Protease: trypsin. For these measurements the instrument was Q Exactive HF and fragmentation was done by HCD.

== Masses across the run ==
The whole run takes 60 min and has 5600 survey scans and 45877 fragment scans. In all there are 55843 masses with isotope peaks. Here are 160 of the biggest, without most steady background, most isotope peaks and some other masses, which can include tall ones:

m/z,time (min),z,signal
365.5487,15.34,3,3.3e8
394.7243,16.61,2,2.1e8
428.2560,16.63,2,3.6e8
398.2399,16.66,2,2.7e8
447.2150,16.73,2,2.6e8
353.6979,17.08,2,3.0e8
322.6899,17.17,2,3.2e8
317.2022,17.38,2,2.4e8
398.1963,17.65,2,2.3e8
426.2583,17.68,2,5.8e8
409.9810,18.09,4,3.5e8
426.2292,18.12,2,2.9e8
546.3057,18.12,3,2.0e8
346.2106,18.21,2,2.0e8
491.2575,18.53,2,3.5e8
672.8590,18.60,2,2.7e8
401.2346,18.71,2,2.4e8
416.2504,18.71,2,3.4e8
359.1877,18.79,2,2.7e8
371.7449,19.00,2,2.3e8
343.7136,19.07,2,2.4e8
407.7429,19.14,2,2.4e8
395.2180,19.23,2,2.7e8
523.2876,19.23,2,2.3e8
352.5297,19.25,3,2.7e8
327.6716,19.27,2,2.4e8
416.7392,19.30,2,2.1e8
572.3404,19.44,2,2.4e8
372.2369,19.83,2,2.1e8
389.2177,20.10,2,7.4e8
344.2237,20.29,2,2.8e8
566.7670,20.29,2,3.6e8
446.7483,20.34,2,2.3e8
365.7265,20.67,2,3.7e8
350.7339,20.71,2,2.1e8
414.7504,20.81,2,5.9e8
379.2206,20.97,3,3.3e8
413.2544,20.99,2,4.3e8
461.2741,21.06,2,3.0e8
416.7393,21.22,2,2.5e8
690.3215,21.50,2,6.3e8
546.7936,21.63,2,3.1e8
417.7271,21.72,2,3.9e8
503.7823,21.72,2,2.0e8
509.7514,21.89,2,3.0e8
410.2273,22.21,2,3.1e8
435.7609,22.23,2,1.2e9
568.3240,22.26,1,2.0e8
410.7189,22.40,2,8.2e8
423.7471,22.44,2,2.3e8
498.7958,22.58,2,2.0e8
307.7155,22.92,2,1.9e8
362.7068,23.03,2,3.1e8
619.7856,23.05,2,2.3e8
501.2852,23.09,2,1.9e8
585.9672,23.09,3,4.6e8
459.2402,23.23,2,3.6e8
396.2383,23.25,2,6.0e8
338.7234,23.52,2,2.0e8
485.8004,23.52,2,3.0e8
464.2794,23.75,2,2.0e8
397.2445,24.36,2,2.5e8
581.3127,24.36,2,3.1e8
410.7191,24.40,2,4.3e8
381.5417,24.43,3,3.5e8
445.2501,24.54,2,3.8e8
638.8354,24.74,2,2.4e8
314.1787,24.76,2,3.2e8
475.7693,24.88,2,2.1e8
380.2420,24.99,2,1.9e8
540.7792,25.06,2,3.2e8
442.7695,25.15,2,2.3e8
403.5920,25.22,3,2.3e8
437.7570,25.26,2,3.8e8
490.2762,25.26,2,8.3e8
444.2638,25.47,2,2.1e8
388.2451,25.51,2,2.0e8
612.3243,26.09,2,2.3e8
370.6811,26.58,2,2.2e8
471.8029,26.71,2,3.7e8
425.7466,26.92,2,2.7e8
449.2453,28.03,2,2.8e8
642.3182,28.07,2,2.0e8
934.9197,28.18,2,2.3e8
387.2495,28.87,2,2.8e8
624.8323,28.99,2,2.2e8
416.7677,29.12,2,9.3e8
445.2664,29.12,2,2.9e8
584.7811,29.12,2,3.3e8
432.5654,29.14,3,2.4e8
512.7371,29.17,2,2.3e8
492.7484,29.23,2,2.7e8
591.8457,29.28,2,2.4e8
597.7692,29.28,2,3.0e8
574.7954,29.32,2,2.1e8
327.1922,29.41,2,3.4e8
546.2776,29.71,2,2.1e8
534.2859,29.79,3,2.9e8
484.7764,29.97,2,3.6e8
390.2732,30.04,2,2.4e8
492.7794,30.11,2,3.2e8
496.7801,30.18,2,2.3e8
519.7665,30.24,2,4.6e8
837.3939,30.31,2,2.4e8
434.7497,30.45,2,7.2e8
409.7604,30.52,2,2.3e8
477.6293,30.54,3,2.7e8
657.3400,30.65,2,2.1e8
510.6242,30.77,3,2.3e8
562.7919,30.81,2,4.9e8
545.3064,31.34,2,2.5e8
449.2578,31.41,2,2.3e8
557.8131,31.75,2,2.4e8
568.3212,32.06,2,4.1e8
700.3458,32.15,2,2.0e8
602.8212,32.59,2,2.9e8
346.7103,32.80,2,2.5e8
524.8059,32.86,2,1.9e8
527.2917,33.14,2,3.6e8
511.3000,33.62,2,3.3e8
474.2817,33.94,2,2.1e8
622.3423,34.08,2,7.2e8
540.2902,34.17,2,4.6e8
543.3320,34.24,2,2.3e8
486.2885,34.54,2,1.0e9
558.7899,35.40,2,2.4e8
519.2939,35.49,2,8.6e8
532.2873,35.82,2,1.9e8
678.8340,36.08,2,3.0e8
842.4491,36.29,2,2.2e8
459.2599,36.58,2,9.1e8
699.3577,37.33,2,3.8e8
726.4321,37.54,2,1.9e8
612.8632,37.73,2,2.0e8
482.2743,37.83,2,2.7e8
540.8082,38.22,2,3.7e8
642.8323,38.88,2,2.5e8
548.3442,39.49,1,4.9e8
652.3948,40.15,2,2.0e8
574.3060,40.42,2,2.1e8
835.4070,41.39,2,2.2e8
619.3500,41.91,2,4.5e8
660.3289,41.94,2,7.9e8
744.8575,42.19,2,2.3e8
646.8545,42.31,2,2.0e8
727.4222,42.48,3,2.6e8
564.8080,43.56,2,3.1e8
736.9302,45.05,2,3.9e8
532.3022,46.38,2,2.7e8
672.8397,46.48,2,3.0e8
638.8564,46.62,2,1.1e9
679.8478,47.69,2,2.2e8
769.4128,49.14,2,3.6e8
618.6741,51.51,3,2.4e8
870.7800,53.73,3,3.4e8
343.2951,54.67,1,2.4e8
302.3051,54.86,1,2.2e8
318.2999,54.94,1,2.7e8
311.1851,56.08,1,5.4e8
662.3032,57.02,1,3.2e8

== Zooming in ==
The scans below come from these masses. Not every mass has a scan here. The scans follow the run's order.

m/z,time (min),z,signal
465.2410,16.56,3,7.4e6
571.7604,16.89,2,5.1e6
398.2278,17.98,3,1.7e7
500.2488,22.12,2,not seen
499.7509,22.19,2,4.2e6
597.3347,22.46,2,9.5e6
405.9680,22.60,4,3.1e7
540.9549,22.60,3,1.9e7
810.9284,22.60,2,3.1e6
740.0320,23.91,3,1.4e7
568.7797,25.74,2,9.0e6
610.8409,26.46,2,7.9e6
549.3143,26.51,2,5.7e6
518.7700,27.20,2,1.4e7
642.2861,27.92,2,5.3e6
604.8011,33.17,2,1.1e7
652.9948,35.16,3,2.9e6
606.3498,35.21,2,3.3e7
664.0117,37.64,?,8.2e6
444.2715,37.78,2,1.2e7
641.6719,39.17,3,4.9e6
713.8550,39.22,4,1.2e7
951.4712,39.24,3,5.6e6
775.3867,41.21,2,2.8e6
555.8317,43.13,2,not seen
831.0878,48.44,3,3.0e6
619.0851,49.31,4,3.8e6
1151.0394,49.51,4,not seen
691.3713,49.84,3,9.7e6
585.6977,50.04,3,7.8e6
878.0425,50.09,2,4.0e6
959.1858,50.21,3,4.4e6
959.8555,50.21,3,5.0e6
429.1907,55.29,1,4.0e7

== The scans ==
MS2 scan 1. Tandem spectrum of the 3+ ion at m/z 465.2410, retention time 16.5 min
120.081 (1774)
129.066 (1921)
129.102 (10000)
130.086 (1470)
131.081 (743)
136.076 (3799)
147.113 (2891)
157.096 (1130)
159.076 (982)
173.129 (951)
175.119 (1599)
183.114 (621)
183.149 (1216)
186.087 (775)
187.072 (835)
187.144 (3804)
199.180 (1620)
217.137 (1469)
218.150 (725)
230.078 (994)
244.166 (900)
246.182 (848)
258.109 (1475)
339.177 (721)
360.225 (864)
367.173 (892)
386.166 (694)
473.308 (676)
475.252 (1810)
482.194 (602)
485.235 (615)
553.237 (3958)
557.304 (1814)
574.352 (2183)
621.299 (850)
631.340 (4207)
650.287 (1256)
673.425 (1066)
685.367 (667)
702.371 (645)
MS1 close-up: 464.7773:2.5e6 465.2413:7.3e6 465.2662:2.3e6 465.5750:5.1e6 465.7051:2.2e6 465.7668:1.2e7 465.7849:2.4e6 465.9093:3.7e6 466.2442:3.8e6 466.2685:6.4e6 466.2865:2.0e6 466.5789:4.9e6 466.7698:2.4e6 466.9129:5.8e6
Marked peaks:
- 147.11: y1
- 246.18: y2
- 360.23: y3
- 475.25: y4
- 631.34: y6
- 159.08: b2
- 367.17: b4
- 553.24: b6
- 650.29: b7
- 129.10: y1-H2O
- 130.09: y1-NH3
- 131.08: a2
- 339.18: a4
- 386.17: internal GVDN
Call: ASAHGEPLGVDNVK 99%

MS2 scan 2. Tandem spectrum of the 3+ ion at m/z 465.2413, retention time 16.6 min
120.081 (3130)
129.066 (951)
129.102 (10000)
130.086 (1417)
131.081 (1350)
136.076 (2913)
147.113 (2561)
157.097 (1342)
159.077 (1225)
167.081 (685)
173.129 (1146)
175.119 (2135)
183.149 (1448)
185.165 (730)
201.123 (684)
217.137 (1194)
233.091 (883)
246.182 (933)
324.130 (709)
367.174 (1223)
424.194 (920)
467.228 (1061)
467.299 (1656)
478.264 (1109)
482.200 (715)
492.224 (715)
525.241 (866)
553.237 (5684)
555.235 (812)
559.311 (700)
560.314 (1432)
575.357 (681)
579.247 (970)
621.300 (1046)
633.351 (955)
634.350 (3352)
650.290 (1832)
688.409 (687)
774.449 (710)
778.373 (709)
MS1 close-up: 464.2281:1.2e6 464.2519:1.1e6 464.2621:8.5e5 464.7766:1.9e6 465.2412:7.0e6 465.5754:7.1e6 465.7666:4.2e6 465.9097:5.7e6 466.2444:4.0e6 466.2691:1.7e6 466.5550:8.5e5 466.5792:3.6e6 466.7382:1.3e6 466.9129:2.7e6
Same precursor as scan 1 and at about the same time. Recurring here: scan 1's b2, b4, b6, b7, y1 and y2.
Marked peaks:
- 147.11: y1
- 246.18: y2
- 159.08: b2
- 367.17: b4
- 424.19: b5
- 553.24: b6
- 650.29: b7
- 129.10: y1-H2O
- 130.09: y1-NH3
- 131.08: a2
- 525.24: a6
- 324.13: internal HGE
Call: ASAHGEPLGVDNVK 99%

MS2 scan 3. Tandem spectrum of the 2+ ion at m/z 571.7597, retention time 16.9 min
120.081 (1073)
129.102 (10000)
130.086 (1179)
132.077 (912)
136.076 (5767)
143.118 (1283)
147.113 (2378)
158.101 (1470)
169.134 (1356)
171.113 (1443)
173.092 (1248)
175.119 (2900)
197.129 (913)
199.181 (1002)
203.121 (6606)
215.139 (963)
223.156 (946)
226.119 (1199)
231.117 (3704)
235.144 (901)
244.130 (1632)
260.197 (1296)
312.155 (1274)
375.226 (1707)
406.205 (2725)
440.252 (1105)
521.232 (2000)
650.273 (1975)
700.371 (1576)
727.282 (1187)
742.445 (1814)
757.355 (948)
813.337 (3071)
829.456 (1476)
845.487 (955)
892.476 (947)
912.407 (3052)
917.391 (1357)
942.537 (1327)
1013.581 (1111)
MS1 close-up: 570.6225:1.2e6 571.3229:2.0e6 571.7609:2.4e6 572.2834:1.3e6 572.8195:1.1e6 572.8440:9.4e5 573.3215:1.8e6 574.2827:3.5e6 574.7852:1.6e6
Marked peaks:
- 175.12: y1
- 406.21: y4
- 521.23: y5
- 650.27: y6
- 813.34: y7
- 912.41: y8
- 231.12: b2
- 203.12: a2
- 136.08: Imm-Y
Call: MVVYEN[Deamidated]GSSR 99%

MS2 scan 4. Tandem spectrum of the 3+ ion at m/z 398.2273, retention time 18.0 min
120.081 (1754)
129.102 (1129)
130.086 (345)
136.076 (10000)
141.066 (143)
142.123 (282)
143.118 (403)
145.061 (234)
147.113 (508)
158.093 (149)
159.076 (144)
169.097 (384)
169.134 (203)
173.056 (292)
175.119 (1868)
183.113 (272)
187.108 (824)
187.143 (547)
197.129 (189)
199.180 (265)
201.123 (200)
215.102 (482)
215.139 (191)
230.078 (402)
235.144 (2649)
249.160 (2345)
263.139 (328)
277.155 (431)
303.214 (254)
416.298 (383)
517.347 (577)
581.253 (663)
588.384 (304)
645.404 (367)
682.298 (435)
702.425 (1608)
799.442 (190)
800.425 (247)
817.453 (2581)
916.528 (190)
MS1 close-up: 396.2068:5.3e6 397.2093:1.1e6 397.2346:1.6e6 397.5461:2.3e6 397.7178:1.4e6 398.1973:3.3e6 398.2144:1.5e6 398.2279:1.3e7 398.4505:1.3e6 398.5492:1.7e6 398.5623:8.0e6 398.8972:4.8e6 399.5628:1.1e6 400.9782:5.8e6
Marked peaks:
- 175.12: y1
- 303.21: y2
- 416.30: y3
- 517.35: y4
- 588.38: y5
- 645.40: y6
- 702.43: y7
- 817.45: y8
- 916.53: y9
- 277.16: b2
- 158.09: y1-NH3
- 799.44: y8-H2O
- 800.43: y8-NH3
- 249.16: a2
- 145.06: internal DG-CO
- 173.06: internal DG
- 187.11: internal VD-CO
- 187.14: internal TL-CO
- 197.13: internal TL-H2O
- 215.10: internal VD
- 215.14: internal TL
- 230.08: internal DGG
- 235.14: internal YV-CO
- 263.14: internal YV
- 136.08: Imm-Y
Call: IYVDGGATLKR 99%

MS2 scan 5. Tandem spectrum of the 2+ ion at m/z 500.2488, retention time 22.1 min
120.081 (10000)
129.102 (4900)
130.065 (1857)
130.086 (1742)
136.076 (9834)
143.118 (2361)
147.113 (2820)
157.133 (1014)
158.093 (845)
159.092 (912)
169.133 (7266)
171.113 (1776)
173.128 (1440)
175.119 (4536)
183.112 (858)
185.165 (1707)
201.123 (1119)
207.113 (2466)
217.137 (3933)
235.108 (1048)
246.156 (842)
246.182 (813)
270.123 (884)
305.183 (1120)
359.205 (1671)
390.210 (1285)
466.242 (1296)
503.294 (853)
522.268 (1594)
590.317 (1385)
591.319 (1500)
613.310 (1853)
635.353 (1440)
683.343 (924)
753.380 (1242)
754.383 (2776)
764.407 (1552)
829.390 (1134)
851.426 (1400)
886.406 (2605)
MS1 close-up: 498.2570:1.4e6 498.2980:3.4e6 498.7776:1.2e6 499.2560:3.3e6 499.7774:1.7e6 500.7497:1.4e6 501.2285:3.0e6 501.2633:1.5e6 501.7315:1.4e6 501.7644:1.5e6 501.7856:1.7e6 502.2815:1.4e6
Marked peaks:
- 175.12: y1
- 359.21: y3
- 522.27: y4
- 635.35: y5
- 851.43: y7
- 235.11: b2
- 158.09: y1-NH3
- 207.11: a2
- 120.08: Imm-F
- 136.08: Imm-Y
Call: FSELYPSR with an M+1 precursor 90%

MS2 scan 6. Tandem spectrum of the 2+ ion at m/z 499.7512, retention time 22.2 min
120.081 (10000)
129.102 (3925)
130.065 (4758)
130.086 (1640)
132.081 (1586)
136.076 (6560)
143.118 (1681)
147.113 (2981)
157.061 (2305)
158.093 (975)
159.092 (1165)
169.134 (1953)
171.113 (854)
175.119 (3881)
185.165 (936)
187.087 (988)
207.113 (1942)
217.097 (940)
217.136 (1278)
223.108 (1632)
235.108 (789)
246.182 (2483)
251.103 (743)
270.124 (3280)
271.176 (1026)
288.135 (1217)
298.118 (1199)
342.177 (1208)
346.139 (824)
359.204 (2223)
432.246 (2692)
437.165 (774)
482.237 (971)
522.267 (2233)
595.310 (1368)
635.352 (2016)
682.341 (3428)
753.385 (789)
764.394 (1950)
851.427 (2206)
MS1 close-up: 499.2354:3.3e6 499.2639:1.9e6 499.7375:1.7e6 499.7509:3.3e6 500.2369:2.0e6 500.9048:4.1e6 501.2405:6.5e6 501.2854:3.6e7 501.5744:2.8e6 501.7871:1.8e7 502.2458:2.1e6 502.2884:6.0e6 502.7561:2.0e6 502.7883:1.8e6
Marked peaks:
- 175.12: y1
- 359.20: y3
- 522.27: y4
- 635.35: y5
- 764.39: y6
- 851.43: y7
- 235.11: b2
- 158.09: y1-NH3
- 342.18: y3-NH3
- 217.10: b2-H2O
- 346.14: b3-H2O
- 207.11: a2
- 120.08: Imm-F
- 136.08: Imm-Y
Call: FSELYPSR 99%

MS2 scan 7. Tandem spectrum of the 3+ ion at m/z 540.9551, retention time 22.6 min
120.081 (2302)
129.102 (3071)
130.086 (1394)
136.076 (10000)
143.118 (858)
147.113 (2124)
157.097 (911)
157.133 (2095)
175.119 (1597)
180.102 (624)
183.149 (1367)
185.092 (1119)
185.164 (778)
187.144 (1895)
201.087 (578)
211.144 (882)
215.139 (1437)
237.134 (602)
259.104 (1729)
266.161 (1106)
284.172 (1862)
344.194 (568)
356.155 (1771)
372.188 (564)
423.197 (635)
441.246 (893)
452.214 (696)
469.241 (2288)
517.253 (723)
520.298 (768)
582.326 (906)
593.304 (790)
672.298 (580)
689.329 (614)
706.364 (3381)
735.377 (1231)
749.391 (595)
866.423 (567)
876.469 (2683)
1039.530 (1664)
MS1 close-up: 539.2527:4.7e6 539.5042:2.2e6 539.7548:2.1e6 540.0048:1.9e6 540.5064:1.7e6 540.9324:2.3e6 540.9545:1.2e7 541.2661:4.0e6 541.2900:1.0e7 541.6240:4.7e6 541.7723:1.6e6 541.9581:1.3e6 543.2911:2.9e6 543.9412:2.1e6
Marked peaks:
- 147.11: y1
- 284.17: y2
- 520.30: y4
- 706.36: y6
- 876.47: y8
- 1039.53: y9
- 211.14: b2
- 469.24: b5
- 582.33: b6
- 129.10: y1-H2O
- 130.09: y1-NH3
- 266.16: y2-H2O
- 452.21: b5-NH3
- 183.15: a2
- 441.25: a5
- 157.10: internal PS-CO
- 185.09: internal PS
- 237.13: internal HV
- 259.10: internal SGN
- 356.16: internal PSGN
- 372.19: internal SGNI
- 423.20: internal GEHV
- 136.08: Imm-Y
Call: LPSGNIYGIGEHVHK 99%

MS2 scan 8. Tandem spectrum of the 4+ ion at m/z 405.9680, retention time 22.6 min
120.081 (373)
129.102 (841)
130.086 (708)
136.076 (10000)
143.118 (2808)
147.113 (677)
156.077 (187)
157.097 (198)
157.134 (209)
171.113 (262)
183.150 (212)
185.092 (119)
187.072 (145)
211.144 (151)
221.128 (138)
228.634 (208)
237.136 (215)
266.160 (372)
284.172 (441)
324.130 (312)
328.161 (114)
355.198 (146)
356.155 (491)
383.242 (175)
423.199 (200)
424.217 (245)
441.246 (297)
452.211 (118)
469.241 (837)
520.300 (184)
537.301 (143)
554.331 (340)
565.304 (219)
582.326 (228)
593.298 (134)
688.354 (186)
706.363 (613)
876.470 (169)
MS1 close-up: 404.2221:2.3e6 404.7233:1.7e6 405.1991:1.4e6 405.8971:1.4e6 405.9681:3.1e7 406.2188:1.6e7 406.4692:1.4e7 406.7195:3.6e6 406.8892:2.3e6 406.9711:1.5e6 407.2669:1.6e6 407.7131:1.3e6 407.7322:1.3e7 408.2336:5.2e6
Same neutral mass as scan 7, at another charge and at about the same time. The peaks in common include that scan's b2, b5, b6, y1, y2, y4, y6 and y8.
Marked peaks:
- 147.11: y1
- 284.17: y2
- 383.24: y3
- 520.30: y4
- 706.36: y6
- 876.47: y8
- 211.14: b2
- 355.20: b4
- 469.24: b5
- 582.33: b6
- 129.10: y1-H2O
- 130.09: y1-NH3
- 266.16: y2-H2O
- 688.35: y6-H2O
- 452.21: b5-NH3
- 565.30: b6-NH3
- 183.15: a2
- 441.25: a5
- 554.33: a6
- 143.12: internal GI-CO
- 157.10: internal PS-CO
- 171.11: internal GI
- 185.09: internal PS
- 187.07: internal GE
- 237.14: internal HV
- 324.13: internal GEH
- 356.16: internal PSGN
- 423.20: internal GEHV
- 136.08: Imm-Y
Call: LPSGNIYGIGEHVHK 99%

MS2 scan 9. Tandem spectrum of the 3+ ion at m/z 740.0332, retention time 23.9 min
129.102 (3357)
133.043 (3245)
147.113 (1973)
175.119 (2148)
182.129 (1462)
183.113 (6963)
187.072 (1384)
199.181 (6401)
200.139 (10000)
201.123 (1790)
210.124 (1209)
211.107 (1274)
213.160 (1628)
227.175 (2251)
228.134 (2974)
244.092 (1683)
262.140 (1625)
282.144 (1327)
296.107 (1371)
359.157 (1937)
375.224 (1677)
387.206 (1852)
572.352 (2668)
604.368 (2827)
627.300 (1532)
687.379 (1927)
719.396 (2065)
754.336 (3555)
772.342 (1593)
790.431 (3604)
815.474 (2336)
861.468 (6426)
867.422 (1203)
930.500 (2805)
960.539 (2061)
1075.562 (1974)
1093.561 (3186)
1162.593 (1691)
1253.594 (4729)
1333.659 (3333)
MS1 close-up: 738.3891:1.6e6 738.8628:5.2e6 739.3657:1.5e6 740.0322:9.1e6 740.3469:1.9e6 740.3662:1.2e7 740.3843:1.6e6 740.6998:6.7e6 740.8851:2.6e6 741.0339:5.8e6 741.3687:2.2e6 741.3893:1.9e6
Marked peaks:
- 147.11: y1
- 262.14: y2
- 375.22: y3
- 604.37: y5
- 719.40: y6
- 790.43: y7
- 861.47: y8
- 960.54: y9
- 1075.56: y10
- 1162.59: y11
- 1333.66: y13
- 228.13: b2
- 772.34: b8
- 129.10: y1-H2O
- 387.21: y7-NH3++
- 210.12: b2-H2O
- 211.11: b2-NH3
- 282.14: b3-NH3
- 754.34: b8-H2O
- 867.42: b9-H2O
- 200.14: a2
- 187.07: internal AD
- 244.09: internal ADG
- 359.16: internal DGSV
Call: QVADGSVDIGNSDVAADTKLDK 99%

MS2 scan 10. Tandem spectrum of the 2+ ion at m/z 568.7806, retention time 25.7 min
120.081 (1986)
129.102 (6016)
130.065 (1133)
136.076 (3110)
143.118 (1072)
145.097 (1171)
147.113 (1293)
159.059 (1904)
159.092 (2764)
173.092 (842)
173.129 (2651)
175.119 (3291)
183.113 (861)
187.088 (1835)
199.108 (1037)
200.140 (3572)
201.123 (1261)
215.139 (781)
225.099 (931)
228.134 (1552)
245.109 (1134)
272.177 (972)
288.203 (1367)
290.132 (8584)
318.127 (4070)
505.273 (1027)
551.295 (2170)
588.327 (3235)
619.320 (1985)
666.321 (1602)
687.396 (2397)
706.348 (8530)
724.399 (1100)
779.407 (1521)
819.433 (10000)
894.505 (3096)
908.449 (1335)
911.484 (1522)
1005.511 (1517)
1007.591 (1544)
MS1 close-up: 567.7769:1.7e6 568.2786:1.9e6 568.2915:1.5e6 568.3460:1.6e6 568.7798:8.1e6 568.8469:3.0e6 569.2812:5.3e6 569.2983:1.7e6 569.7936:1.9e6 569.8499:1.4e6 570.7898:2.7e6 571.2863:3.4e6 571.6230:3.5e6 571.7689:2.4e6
Marked peaks:
- 175.12: y1
- 505.27: y5
- 619.32: y6
- 706.35: y7
- 819.43: y8
- 1005.51: y9
- 318.13: b2
- 290.13: a2
- 173.13: internal LS-CO
- 183.11: internal LS-H2O
- 201.12: internal LS
- 159.09: Imm-W
Call: MWLSNSSVGR 99%

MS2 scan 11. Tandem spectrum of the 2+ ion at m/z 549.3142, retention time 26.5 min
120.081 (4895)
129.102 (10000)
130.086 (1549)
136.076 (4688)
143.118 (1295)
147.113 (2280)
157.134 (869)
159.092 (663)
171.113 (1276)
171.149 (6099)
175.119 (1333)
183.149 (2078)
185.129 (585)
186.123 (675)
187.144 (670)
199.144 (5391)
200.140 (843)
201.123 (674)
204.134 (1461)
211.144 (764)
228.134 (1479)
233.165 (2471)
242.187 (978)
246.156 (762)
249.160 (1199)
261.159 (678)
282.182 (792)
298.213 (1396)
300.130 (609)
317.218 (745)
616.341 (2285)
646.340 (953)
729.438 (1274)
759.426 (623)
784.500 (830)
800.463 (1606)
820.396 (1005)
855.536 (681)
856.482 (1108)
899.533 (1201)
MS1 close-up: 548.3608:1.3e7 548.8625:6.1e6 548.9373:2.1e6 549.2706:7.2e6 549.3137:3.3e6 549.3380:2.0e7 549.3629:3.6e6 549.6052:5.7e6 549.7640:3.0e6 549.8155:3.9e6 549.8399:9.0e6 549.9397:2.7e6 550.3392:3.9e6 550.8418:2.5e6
Marked peaks:
- 147.11: y1
- 317.22: y3
- 646.34: y6
- 759.43: y7
- 856.48: y8
- 129.10: y1-H2O
- 130.09: y1-NH3
Call: AGLPIEEAAVK 90%

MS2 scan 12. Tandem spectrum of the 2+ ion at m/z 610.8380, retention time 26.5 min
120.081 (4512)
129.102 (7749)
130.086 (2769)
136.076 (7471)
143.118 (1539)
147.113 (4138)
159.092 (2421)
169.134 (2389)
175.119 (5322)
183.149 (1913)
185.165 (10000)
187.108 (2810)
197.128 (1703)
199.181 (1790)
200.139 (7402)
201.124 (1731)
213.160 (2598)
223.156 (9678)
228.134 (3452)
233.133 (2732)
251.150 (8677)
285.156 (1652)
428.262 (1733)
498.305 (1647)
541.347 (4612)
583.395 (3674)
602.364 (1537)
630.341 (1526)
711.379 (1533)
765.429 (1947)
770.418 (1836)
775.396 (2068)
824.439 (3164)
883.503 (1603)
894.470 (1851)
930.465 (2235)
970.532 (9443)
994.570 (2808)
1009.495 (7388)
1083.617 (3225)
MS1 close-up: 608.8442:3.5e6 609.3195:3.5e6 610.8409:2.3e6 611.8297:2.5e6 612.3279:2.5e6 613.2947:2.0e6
Marked peaks:
- 175.12: y1
- 428.26: y4
- 541.35: y5
- 770.42: y7
- 883.50: y8
- 970.53: y9
- 1083.62: y10
- 251.15: b2
- 223.16: a2
Call: HLSINDLPVGR 99%

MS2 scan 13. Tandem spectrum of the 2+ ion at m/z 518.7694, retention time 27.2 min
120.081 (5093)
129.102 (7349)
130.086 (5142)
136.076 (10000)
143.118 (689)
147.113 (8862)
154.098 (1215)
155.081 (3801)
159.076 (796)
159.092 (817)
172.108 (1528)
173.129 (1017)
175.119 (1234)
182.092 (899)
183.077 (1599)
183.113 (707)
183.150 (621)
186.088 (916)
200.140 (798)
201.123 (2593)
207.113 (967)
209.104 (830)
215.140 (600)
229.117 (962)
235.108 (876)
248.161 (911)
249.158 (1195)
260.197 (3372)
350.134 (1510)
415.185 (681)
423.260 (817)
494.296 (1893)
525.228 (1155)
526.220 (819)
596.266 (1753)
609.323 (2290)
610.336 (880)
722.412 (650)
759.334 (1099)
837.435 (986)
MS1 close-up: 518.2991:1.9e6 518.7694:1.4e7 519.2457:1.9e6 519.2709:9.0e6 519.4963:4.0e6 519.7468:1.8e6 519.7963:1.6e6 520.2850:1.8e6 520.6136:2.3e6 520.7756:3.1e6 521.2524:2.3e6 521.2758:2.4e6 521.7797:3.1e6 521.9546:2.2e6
Marked peaks:
- 147.11: y1
- 260.20: y2
- 423.26: y3
- 494.30: y4
- 609.32: y5
- 722.41: y6
- 837.44: y7
- 129.10: y1-H2O
- 130.09: y1-NH3
- 182.09: b2-H2O
- 183.08: b2-NH3
- 525.23: b5-H2O
- 526.22: b5-NH3
- 596.27: b6-H2O
- 759.33: b7-H2O
- 172.11: a2
- 201.12: internal DL-CO
- 207.11: internal AY-CO
- 229.12: internal DL
- 235.11: internal AY
- 350.13: internal DAY
- 415.19: internal ADLD
- 136.08: Imm-Y
Call: QADLDAYLK 99%

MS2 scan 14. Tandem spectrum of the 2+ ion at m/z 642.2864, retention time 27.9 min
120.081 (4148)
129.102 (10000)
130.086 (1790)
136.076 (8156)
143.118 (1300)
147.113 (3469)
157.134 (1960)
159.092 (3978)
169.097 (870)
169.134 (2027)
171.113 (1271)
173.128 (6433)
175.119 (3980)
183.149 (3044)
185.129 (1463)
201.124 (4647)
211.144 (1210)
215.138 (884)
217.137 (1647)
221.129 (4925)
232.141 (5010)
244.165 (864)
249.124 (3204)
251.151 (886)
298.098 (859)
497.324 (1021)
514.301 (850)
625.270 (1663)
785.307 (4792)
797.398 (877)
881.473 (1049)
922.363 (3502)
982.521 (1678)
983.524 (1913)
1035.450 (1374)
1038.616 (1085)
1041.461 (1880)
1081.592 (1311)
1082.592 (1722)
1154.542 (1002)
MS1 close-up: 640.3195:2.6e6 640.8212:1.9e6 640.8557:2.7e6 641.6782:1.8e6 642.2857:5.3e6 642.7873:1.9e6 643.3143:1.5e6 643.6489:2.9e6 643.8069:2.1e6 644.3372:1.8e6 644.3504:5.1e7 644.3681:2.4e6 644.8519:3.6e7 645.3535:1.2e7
Marked peaks:
- 175.12: y1
- 232.14: y2
- 625.27: y5
- 785.31: y6
- 922.36: y7
- 1035.45: y8
- 249.12: b2
- 221.13: a2
- 120.08: Imm-F
Call: TFIHC[Carbamidomethyl]FMDGR 99%

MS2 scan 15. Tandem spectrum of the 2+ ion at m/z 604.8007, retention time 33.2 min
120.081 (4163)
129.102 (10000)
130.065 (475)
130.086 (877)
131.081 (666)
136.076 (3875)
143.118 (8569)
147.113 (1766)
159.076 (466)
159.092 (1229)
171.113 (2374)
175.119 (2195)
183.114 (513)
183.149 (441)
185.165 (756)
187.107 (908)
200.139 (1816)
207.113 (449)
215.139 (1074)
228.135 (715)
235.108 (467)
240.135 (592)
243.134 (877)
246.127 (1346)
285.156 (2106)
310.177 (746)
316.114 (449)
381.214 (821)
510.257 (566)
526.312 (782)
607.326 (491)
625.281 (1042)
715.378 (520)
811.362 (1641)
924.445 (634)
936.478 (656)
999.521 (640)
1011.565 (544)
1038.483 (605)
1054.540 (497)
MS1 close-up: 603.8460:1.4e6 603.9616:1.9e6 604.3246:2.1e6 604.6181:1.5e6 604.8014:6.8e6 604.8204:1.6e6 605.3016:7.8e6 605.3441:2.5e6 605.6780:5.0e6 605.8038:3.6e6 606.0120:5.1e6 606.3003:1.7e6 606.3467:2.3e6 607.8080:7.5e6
Marked peaks:
- 147.11: y1
- 310.18: y2
- 381.21: y3
- 510.26: y4
- 625.28: y5
- 811.36: y6
- 924.45: y7
- 1038.48: y8
- 171.11: b2
- 285.16: b3
- 129.10: y1-H2O
- 130.09: y1-NH3
- 143.12: a2
- 200.14: internal IN-CO
- 207.11: internal AY-CO
- 228.14: internal IN
- 235.11: internal AY
- 316.11: internal DEA
- 136.08: Imm-Y
- 159.09: Imm-W
Call: GINLWDEAYK 99%

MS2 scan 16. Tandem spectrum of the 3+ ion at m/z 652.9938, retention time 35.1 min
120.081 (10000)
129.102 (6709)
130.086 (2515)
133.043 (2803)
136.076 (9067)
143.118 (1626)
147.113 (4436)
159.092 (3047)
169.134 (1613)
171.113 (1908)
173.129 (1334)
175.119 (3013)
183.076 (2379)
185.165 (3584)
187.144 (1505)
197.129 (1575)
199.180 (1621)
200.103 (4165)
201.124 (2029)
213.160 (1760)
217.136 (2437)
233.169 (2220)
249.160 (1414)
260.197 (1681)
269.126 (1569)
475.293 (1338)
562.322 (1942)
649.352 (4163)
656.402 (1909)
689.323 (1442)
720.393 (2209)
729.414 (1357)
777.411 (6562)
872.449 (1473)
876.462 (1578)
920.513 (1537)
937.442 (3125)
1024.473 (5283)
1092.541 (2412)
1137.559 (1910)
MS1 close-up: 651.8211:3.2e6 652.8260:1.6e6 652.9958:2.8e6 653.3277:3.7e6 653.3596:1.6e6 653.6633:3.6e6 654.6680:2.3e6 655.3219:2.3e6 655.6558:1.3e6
Marked peaks:
- 147.11: y1
- 260.20: y2
- 475.29: y4
- 562.32: y5
- 649.35: y6
- 720.39: y7
- 777.41: y8
- 937.44: y9
- 1024.47: y10
- 1137.56: y11
- 200.10: b2
- 129.10: y1-H2O
- 130.09: y1-NH3
- 183.08: b2-NH3
- 269.13: b3-H2O
- 689.32: b7-H2O
- 143.12: internal VA-CO
- 171.11: internal VA
- 173.13: internal LS-CO
- 201.12: internal LS
- 133.04: Imm-C(cam)
- 136.08: Imm-Y
Call: AQSVASYLLSC[Carbamidomethyl]GASSSQIK 99%

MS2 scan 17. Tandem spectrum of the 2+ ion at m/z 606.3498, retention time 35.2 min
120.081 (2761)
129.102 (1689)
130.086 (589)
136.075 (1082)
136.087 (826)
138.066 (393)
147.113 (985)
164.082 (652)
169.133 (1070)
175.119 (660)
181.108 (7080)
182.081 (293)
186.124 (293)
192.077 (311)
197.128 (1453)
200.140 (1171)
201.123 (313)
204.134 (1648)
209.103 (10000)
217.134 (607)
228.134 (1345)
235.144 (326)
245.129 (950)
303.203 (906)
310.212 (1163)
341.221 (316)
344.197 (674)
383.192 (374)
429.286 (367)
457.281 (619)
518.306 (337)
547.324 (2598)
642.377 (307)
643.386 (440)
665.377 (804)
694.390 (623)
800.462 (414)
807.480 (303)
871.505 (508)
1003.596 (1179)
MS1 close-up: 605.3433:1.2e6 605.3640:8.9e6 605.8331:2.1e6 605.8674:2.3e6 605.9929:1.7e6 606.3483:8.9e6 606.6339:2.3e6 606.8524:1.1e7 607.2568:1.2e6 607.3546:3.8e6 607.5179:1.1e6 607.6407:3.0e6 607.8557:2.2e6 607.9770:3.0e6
Marked peaks:
- 147.11: y1
- 204.13: y2
- 303.20: y3
- 547.32: y5
- 694.39: y6
- 807.48: y7
- 1003.60: y9
- 209.10: b2
- 518.31: b5
- 665.38: b6
- 129.10: y1-H2O
- 130.09: y1-NH3
- 186.12: y2-H2O
- 181.11: a2
- 169.13: internal PV-CO
- 197.13: internal PV
- 217.13: internal FP-CO
- 245.13: internal FP
- 310.21: internal PVL
- 344.20: internal PFV
- 457.28: internal PVLF
- 120.08: Imm-F
Call: HAPVLFPFVGK 99%

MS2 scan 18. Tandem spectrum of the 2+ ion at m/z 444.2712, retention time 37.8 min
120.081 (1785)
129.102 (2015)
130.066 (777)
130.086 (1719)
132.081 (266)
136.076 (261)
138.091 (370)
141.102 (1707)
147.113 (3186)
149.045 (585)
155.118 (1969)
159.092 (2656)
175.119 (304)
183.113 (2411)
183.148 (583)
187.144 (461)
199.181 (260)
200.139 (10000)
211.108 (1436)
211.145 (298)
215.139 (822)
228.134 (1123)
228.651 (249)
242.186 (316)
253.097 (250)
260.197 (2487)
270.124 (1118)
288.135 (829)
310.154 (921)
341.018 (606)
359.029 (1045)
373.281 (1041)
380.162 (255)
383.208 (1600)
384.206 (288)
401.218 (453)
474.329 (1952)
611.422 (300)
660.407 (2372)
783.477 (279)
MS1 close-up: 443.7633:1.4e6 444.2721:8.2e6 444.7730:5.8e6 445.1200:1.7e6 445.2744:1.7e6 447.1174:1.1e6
Marked peaks:
- 147.11: y1
- 260.20: y2
- 373.28: y3
- 474.33: y4
- 660.41: y5
- 228.13: b2
- 129.10: y1-H2O
- 130.09: y1-NH3
- 242.19: y2-H2O
- 211.11: b2-NH3
- 200.14: a2
- 187.14: internal TI-CO
- 215.14: internal TI
- 270.12: internal WT-H2O
- 288.14: internal WT
- 383.21: internal LWT-H2O
- 401.22: internal LWT
- 159.09: Imm-W
Call: NLWTILK 99%

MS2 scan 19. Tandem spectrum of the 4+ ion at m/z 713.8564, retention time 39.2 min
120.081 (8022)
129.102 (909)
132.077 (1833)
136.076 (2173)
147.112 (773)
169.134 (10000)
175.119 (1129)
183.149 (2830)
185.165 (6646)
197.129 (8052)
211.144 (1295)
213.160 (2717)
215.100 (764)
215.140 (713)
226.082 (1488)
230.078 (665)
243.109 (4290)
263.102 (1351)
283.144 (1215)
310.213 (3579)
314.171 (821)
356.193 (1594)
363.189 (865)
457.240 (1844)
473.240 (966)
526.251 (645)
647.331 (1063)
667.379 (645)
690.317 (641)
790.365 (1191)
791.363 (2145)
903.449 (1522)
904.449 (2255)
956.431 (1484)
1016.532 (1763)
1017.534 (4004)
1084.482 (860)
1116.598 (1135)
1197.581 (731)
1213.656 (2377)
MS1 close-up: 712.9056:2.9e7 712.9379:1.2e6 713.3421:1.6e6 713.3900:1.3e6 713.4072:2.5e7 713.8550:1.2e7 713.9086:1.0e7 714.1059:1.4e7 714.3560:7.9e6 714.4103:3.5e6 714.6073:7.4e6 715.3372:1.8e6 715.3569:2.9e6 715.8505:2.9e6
Marked peaks:
- 175.12: y1
- 647.33: y5
- 956.43: y8
- 1084.48: y9
- 1197.58: y10
- 243.11: b2
- 356.19: b3
- 457.24: b4
- 667.38: b6
- 226.08: b2-NH3
- 314.17: internal DVV
- 473.24: internal PIFD
- 120.08: Imm-F
- 136.08: Imm-Y
Call: NQLTPIFDANDIDVVLQGHDHTYAR 90%
Likely co-fragmented peptide: VLPVIITYYTDK (2+, m/z 712.90): y1 147.11, b2 213.16, b3 310.21, y3 363.19, y4 526.25, y6 790.37, y7 903.45, y8 1016.53

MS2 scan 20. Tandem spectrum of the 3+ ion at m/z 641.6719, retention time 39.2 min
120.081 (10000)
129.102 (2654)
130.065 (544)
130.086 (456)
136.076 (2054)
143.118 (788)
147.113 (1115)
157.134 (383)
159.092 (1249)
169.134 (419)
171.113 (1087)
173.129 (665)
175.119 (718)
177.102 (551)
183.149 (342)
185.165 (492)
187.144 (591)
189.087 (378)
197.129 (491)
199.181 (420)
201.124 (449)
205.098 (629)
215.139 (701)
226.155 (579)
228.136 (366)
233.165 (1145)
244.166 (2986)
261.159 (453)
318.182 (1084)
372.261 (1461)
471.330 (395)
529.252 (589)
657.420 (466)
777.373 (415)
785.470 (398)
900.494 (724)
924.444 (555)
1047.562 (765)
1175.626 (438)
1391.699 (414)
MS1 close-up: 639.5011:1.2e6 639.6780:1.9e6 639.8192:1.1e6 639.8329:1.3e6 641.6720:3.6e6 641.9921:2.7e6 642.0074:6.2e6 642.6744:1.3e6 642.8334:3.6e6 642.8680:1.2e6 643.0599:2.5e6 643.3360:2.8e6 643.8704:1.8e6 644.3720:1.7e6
Marked peaks:
- 147.11: y1
- 244.17: y2
- 372.26: y3
- 471.33: y4
- 785.47: y6
- 900.49: y7
- 1047.56: y8
- 1175.63: y9
- 1391.70: y11
- 171.11: b2
- 318.18: b3
- 129.10: y1-H2O
- 130.09: y1-NH3
- 226.16: y2-H2O
- 143.12: a2
- 177.10: internal GF-CO
- 187.14: internal LT-CO
- 189.09: internal TS
- 197.13: internal LT-H2O
- 205.10: internal GF
- 215.14: internal LT
- 233.17: internal FL-CO
- 261.16: internal FL
- 120.08: Imm-F
- 159.09: Imm-W
Call: LGFLTSEQFDQWVKPK 99%

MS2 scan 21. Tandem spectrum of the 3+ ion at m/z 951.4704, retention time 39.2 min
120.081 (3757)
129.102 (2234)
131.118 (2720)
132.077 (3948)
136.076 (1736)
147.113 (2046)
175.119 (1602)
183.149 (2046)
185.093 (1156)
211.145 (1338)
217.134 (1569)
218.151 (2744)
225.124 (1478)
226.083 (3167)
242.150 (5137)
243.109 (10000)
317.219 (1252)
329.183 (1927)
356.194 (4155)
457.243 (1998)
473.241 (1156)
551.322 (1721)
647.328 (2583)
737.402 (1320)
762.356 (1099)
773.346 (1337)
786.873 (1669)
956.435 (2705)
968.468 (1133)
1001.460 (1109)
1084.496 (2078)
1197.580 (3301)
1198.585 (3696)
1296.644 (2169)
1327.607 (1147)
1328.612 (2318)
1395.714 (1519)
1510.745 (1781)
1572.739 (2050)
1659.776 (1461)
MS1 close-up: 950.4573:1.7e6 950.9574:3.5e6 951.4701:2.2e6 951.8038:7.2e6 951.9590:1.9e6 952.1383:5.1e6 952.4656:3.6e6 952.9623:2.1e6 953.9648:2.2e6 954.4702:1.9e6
The same neutral mass as scan 19, in a different charge state and at about the same time. Recurring here: that scan's b2, b3, b4, y1, y5, y8, y9 and y10.
Marked peaks:
- 175.12: y1
- 647.33: y5
- 762.36: y6
- 956.44: y8
- 1084.50: y9
- 1197.58: y10
- 1296.64: y11
- 1395.71: y12
- 1510.75: y13
- 1198.59: y21++
- 243.11: b2
- 356.19: b3
- 457.24: b4
- 226.08: b2-NH3
- 183.15: internal PI-CO
- 211.15: internal PI
- 242.15: internal QL
- 473.24: internal PIFD
- 120.08: Imm-F
- 136.08: Imm-Y
Call: NQLTPIFDANDIDVVLQGHDHTYAR 99%

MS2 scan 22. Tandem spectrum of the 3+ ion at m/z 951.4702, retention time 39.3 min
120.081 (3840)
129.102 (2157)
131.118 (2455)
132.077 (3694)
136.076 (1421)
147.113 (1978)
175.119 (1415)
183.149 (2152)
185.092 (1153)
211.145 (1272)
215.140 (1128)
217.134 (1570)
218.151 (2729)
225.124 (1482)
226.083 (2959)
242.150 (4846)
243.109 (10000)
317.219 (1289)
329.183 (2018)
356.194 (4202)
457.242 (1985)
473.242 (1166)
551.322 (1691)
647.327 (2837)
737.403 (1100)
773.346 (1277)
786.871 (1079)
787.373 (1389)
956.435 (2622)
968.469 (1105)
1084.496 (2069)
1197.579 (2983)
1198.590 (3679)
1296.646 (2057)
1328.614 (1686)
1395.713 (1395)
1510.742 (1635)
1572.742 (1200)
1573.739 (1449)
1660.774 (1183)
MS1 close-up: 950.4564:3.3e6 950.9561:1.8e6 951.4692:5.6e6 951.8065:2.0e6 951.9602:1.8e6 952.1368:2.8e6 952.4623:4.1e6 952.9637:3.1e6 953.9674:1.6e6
Same precursor as scan 21 and at about the same time. The peaks in common include that scan's y5, y8, y9, y10, y11, y12, y13 and y21++.
Marked peaks:
- 175.12: y1
- 647.33: y5
- 956.44: y8
- 1084.50: y9
- 1197.58: y10
- 1296.65: y11
- 1395.71: y12
- 1510.74: y13
- 1198.59: y21++
- 243.11: b2
- 356.19: b3
- 457.24: b4
- 226.08: b2-NH3
- 183.15: internal PI-CO
- 211.15: internal PI
- 215.14: internal LT
- 242.15: internal QL
- 473.24: internal PIFD
- 120.08: Imm-F
- 136.08: Imm-Y
Call: NQLTPIFDANDIDVVLQGHDHTYAR 90%

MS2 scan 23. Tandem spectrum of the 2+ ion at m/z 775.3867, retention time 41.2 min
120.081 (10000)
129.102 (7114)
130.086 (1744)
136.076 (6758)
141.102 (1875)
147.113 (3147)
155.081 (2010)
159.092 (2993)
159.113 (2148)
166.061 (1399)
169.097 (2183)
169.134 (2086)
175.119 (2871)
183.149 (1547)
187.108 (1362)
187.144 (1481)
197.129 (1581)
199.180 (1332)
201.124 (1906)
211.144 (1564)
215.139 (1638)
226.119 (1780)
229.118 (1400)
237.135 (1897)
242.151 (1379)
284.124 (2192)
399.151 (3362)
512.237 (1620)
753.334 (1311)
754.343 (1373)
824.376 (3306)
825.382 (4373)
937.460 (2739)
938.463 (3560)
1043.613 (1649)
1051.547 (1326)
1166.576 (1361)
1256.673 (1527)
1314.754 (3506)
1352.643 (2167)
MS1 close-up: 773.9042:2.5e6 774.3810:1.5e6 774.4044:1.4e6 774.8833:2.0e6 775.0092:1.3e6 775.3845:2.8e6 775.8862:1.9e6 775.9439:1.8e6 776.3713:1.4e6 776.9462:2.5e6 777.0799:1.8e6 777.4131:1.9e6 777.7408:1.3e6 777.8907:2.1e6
Marked peaks:
- 175.12: y1
- 753.33: y6
- 824.38: y7
- 937.46: y8
- 197.13: b2
- 169.13: a2
- 754.34: y6 isotope
- 825.38: y7 isotope
- 938.46: y8 isotope
Call: VPGEDIIAMMTNTR with an M+2 precursor 80%

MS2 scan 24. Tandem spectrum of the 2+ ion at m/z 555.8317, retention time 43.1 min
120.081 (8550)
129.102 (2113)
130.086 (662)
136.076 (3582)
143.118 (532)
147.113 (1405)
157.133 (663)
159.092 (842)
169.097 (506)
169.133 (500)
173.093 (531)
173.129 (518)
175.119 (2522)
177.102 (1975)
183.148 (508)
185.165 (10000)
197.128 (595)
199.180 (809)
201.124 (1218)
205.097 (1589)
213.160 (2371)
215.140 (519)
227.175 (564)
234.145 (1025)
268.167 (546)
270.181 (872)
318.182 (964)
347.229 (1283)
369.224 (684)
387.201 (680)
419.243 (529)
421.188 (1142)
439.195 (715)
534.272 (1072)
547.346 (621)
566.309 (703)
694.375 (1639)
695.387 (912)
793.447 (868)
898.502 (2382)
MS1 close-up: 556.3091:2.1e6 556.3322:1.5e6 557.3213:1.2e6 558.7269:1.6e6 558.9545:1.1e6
Marked peaks:
- 147.11: y1
- 234.15: y2
- 347.23: y3
- 547.35: y5
- 898.50: y8
- 213.16: b2
- 270.18: b3
- 129.10: y1-H2O
- 130.09: y1-NH3
- 185.17: a2
- 173.13: internal SI-CO
- 177.10: internal GF-CO
- 199.18: internal II-CO
- 201.12: internal SI
- 205.10: internal GF
- 227.18: internal II
- 318.18: internal IGF
- 439.20: internal GFFS
- 120.08: Imm-F
Call: VIGFFSIISK 99%

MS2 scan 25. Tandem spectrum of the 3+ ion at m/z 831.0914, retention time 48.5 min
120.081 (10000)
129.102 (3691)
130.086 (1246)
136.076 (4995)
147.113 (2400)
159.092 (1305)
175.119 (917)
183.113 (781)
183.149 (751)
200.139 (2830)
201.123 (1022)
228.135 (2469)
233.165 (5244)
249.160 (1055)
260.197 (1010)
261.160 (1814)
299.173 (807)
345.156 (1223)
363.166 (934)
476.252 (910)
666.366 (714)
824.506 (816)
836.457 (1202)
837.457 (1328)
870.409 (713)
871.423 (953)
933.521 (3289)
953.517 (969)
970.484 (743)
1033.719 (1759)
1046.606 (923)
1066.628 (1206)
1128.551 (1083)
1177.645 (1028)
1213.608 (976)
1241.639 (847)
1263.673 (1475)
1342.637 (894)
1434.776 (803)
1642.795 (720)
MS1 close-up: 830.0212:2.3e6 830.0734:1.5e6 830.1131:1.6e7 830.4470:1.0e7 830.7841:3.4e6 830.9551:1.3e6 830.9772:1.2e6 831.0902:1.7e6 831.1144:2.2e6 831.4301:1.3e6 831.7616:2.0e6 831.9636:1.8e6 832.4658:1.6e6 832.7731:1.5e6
Marked peaks:
- 147.11: y1
- 260.20: y2
- 666.37: y5
- 953.52: y8
- 1213.61: y10
- 1342.64: y11
- 1642.80: y14
- 261.16: b2
- 476.25: b5
- 129.10: y1-H2O
- 130.09: y1-NH3
- 233.17: a2
- 363.17: internal FGGT
- 120.08: Imm-F
Call: IFGGTFIIDGKEMESSLFQMIK 90%

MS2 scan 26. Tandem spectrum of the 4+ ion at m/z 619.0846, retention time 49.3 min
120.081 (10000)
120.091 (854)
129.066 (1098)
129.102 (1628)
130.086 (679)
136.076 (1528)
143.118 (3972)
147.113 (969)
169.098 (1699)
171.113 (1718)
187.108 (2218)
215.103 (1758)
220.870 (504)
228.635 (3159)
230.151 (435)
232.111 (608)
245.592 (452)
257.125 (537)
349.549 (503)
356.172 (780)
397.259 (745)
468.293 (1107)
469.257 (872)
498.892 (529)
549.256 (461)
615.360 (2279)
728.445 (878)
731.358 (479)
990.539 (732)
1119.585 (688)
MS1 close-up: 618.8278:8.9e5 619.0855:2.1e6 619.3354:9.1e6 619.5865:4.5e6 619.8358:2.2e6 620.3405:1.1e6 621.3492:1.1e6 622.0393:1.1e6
Marked peaks:
- 147.11: y1
- 397.26: y3
- 468.29: y4
- 615.36: y5
- 728.45: y6
- 990.54: y8
- 1119.59: y9
- 215.10: b2
- 129.10: y1-H2O
- 130.09: y1-NH3
- 187.11: a2
- 129.07: internal GA
- 143.12: internal LG-CO
- 171.11: internal LG
- 257.13: internal GAQ
- 356.17: internal FAH
- 469.26: internal IFAH
- 120.08: Imm-F
Call: VDMDKLLGAQIGLEDFIFAHIK 90%

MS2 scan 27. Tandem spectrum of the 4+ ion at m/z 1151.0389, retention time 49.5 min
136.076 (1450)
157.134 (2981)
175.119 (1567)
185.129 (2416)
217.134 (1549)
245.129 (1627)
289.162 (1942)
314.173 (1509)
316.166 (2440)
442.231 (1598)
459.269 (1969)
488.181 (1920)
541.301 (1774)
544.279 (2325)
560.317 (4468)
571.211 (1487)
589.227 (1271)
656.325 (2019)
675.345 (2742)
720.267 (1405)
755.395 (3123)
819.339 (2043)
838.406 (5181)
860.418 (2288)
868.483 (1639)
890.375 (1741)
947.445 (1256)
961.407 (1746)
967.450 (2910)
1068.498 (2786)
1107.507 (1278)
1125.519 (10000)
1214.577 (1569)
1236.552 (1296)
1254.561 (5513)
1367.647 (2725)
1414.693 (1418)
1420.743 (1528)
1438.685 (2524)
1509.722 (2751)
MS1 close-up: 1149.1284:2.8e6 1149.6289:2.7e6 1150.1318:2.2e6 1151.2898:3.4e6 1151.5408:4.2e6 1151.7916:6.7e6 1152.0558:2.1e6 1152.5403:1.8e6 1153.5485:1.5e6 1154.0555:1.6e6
Marked peaks:
- 175.12: y1
- 289.16: y2
- 459.27: y4
- 560.32: y5
- 675.35: y6
- 838.41: y7
- 967.45: y8
- 1068.50: y9
- 1125.52: y10
- 1254.56: y11
- 1367.65: y12
- 1438.69: y13
- 1509.72: y14
- 185.13: b2
- 314.17: b3
- 442.23: b5
- 541.30: b6
- 656.33: b7
- 755.40: b8
- 868.48: b9
- 1214.58: b12
- 1414.69: b14
- 1107.51: y10-H2O
- 1236.55: y11-H2O
- 157.13: a2
- 217.13: internal PF-CO
- 245.13: internal PF
- 316.17: internal PFA
- 488.18: internal PC[Carbamidomethyl]TE
- 544.28: internal PFALD
- 589.23: internal PC[Carbamidomethyl]TET
- 720.27: internal PC[Carbamidomethyl]TETM
- 136.08: Imm-Y
Call: AIEAGVDVIDC[Carbamidomethyl]ALSPFALDTSQPC[Carbamidomethyl]TETMVAALEGTEYDTGLNR 90%

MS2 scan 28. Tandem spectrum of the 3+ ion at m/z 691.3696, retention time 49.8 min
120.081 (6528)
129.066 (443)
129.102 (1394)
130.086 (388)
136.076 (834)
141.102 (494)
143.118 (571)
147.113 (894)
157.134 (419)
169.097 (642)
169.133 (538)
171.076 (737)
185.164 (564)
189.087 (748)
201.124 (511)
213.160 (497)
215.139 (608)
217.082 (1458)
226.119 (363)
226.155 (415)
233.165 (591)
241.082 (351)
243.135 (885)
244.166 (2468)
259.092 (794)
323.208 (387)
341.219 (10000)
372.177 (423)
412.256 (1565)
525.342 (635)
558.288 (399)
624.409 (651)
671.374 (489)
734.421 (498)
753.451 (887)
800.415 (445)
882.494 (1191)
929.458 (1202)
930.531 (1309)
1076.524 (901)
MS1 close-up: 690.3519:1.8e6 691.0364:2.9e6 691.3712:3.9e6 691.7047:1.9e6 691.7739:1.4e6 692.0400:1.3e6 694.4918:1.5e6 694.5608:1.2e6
Marked peaks:
- 147.11: y1
- 244.17: y2
- 341.22: y3
- 412.26: y4
- 525.34: y5
- 624.41: y6
- 753.45: y7
- 882.49: y8
- 217.08: b2
- 558.29: b5
- 671.37: b6
- 800.42: b7
- 929.46: b8
- 1076.52: b9
- 129.10: y1-H2O
- 130.09: y1-NH3
- 226.16: y2-H2O
- 323.21: y3-H2O
- 189.09: a2
- 141.10: internal AP-CO
- 169.10: internal AP
- 185.16: internal VL-CO
- 213.16: internal VL
- 215.14: internal IE-CO
- 241.08: internal EE-H2O
- 243.14: internal IE
- 259.09: internal EE
- 372.18: internal IEE
- 120.08: Imm-F
Call: TDVNKIEEFLEEVLAPPK with an M+1 precursor 99%

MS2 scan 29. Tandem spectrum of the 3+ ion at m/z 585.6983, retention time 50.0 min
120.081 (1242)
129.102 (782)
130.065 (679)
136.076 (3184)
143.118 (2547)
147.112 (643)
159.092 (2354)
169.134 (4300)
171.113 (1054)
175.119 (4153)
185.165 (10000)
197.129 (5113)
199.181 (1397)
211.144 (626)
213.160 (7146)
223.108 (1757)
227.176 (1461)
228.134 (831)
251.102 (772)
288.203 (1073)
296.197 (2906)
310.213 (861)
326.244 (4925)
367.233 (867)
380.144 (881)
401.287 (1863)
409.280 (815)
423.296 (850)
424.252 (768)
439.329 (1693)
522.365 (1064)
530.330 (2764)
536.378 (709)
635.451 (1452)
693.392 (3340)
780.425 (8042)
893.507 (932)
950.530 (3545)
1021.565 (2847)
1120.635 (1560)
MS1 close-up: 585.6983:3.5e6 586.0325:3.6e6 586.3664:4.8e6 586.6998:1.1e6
Marked peaks:
- 175.12: y1
- 288.20: y2
- 401.29: y3
- 530.33: y4
- 693.39: y5
- 780.43: y6
- 893.51: y7
- 950.53: y8
- 1021.57: y9
- 1120.64: y10
- 213.16: b2
- 326.24: b3
- 439.33: b4
- 536.38: b5
- 635.45: b6
- 185.17: a2
- 143.12: internal VA-CO
- 169.13: internal PV-CO
- 171.11: internal VA
- 197.13: internal PV
- 199.18: internal IL-CO
- 211.14: internal LP
- 223.11: internal SY-CO
- 227.18: internal IL
- 228.13: internal VAG
- 251.10: internal SY
- 296.20: internal PVV
- 310.21: internal LPV
- 367.23: internal PVVA
- 380.14: internal SYE
- 409.28: internal LPVV
- 423.30: internal LLPV
- 136.08: Imm-Y
Call: VILLPVVAGISYEIIR 90%; or VLLLPVVAGISYELIR 5%
The sequence fits with Ile and with Leu.

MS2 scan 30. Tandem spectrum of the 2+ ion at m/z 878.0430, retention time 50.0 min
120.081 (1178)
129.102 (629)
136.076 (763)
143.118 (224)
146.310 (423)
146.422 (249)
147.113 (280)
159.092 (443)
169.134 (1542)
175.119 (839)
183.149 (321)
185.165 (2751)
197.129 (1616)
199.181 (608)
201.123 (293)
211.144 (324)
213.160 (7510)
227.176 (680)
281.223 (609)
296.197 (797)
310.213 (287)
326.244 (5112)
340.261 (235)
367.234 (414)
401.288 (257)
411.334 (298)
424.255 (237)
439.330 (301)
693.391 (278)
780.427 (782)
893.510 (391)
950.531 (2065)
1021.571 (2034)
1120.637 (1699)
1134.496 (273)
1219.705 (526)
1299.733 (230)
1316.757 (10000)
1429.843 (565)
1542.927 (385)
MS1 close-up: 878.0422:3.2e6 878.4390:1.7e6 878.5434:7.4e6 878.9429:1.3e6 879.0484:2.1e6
Same neutral mass as scan 29, in a different charge state and at about the same time. Shared peaks include scan 29's y1, y3, y5, y6, y7, y8, y9 and y10.
Marked peaks:
- 175.12: y1
- 401.29: y3
- 693.39: y5
- 780.43: y6
- 893.51: y7
- 950.53: y8
- 1021.57: y9
- 1120.64: y10
- 1219.71: y11
- 1316.76: y12
- 1429.84: y13
- 1542.93: y14
- 213.16: b2
- 326.24: b3
- 439.33: b4
- 1299.73: y12-NH3
- 185.17: a2
- 411.33: a4
- 169.13: internal PV-CO
- 183.15: internal LP-CO
- 197.13: internal PV
- 199.18: internal IL-CO
- 201.12: internal IS
- 211.14: internal LP
- 227.18: internal IL
- 296.20: internal PVV
- 310.21: internal LPV
- 340.26: internal ILL
- 367.23: internal PVVA
- 424.26: internal PVVAG
- 136.08: Imm-Y
Call: VILLPVVAGISYEIIR 90%; or VLLLPVVAGISYELIR 5%
The sequence fits with Ile and with Leu.

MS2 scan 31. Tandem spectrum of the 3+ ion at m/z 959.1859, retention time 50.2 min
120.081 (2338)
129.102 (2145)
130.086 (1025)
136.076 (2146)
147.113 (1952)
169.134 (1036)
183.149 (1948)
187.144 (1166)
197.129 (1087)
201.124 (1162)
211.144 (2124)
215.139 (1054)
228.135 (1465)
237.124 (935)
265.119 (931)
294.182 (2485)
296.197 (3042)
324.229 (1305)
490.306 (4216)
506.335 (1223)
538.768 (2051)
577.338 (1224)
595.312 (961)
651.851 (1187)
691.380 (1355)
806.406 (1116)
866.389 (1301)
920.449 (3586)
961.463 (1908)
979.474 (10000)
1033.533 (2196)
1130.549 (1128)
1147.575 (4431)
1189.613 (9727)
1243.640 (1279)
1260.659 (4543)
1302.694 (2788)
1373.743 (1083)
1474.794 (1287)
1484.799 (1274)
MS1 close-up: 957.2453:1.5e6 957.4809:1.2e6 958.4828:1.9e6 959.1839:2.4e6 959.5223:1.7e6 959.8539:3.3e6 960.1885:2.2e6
Marked peaks:
- 147.11: y1
- 294.18: y2
- 197.13: y3++
- 490.31: y4
- 577.34: y5
- 691.38: y6
- 806.41: y7
- 920.45: y8
- 1033.53: y9
- 1147.58: y10
- 1260.66: y11
- 1373.74: y12
- 1474.79: y13
- 866.39: b8
- 979.47: b9
- 538.77: b10++
- 1189.61: b11
- 595.31: b11++
- 1302.69: b12
- 651.85: b12++
- 129.10: y1-H2O
- 130.09: y1-NH3
- 1130.55: y10-NH3
- 1243.64: y11-NH3
- 961.46: b9-H2O
- 1484.80: b14-H2O
- 183.15: internal LP-CO
- 187.14: internal TI-CO
- 201.12: internal SL
- 211.14: internal LP
- 215.14: internal TI
- 228.14: internal IN
- 324.23: internal LPI
- 120.08: Imm-F
- 136.08: Imm-Y
Call: KGDVESYSLPIIVTIINLNDNSPVFK 99%

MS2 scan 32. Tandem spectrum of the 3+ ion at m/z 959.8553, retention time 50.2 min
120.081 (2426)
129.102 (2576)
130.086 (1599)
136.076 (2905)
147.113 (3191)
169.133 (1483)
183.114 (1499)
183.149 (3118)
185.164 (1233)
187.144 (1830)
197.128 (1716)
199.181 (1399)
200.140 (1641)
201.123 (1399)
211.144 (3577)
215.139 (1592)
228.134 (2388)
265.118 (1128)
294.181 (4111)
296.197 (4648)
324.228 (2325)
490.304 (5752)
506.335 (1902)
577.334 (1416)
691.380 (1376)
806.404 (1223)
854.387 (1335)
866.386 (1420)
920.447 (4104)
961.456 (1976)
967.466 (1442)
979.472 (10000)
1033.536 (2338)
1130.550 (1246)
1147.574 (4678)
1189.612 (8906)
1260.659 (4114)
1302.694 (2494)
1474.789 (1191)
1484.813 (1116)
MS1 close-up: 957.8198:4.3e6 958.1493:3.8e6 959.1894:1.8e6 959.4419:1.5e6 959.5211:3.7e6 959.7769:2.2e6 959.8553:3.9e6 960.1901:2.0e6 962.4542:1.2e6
Marked peaks:
- 147.11: y1
- 294.18: y2
- 197.13: y3++
- 490.30: y4
- 577.33: y5
- 691.38: y6
- 806.40: y7
- 920.45: y8
- 1033.54: y9
- 1147.57: y10
- 1260.66: y11
- 1474.79: y13
- 866.39: b8
- 979.47: b9
- 1189.61: b11
- 1302.69: b12
- 129.10: y1-H2O
- 130.09: y1-NH3
- 1130.55: y10-NH3
- 961.46: b9-H2O
- 1484.81: b14-H2O
- 183.11: internal SL-H2O
- 183.15: internal LP-CO
- 187.14: internal TI-CO
- 200.14: internal IN-CO
- 201.12: internal SL
- 211.14: internal LP
- 215.14: internal TI
- 228.13: internal IN
- 324.23: internal LPI
- 120.08: Imm-F
- 136.08: Imm-Y
Call: KGDVESYSLPIIVTIINLNDNSPVFK with an M+2 precursor 99%

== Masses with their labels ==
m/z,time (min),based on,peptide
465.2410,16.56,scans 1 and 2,ASAHGEPLGVDNVK
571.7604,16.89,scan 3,MVVYEN[Deamidated]GSSR
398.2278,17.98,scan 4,IYVDGGATLKR
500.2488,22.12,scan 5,FSELYPSR with an M+1 precursor
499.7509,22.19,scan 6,FSELYPSR
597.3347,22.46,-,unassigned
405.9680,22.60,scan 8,LPSGNIYGIGEHVHK
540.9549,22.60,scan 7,LPSGNIYGIGEHVHK
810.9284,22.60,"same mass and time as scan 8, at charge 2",LPSGNIYGIGEHVHK
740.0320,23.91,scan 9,QVADGSVDIGNSDVAADTKLDK
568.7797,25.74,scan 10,MWLSNSSVGR
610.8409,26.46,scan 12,HLSINDLPVGR
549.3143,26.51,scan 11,AGLPIEEAAVK
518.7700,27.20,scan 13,QADLDAYLK
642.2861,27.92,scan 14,TFIHC[Carbamidomethyl]FMDGR
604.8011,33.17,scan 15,GINLWDEAYK
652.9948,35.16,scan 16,AQSVASYLLSC[Carbamidomethyl]GASSSQIK
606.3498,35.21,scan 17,HAPVLFPFVGK
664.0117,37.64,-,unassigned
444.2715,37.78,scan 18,NLWTILK
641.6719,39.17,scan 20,LGFLTSEQFDQWVKPK
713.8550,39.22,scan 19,NQLTPIFDANDIDVVLQGHDHTYAR
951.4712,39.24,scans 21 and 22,NQLTPIFDANDIDVVLQGHDHTYAR
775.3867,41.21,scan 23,VPGEDIIAMMTNTR with an M+2 precursor (uncertain)
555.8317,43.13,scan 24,VIGFFSIISK
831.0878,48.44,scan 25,IFGGTFIIDGKEMESSLFQMIK
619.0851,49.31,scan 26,VDMDKLLGAQIGLEDFIFAHIK
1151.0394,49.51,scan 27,AIEAGVDVIDC[Carbamidomethyl]ALSPFALDTSQPC[Carbamidomethyl]TETMVAALEGTEYDTGLNR
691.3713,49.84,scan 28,TDVNKIEEFLEEVLAPPK with an M+1 precursor
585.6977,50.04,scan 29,VILLPVVAGISYEIIR
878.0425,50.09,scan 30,VILLPVVAGISYEIIR
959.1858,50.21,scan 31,KGDVESYSLPIIVTIINLNDNSPVFK
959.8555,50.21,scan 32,KGDVESYSLPIIVTIINLNDNSPVFK with an M+2 precursor
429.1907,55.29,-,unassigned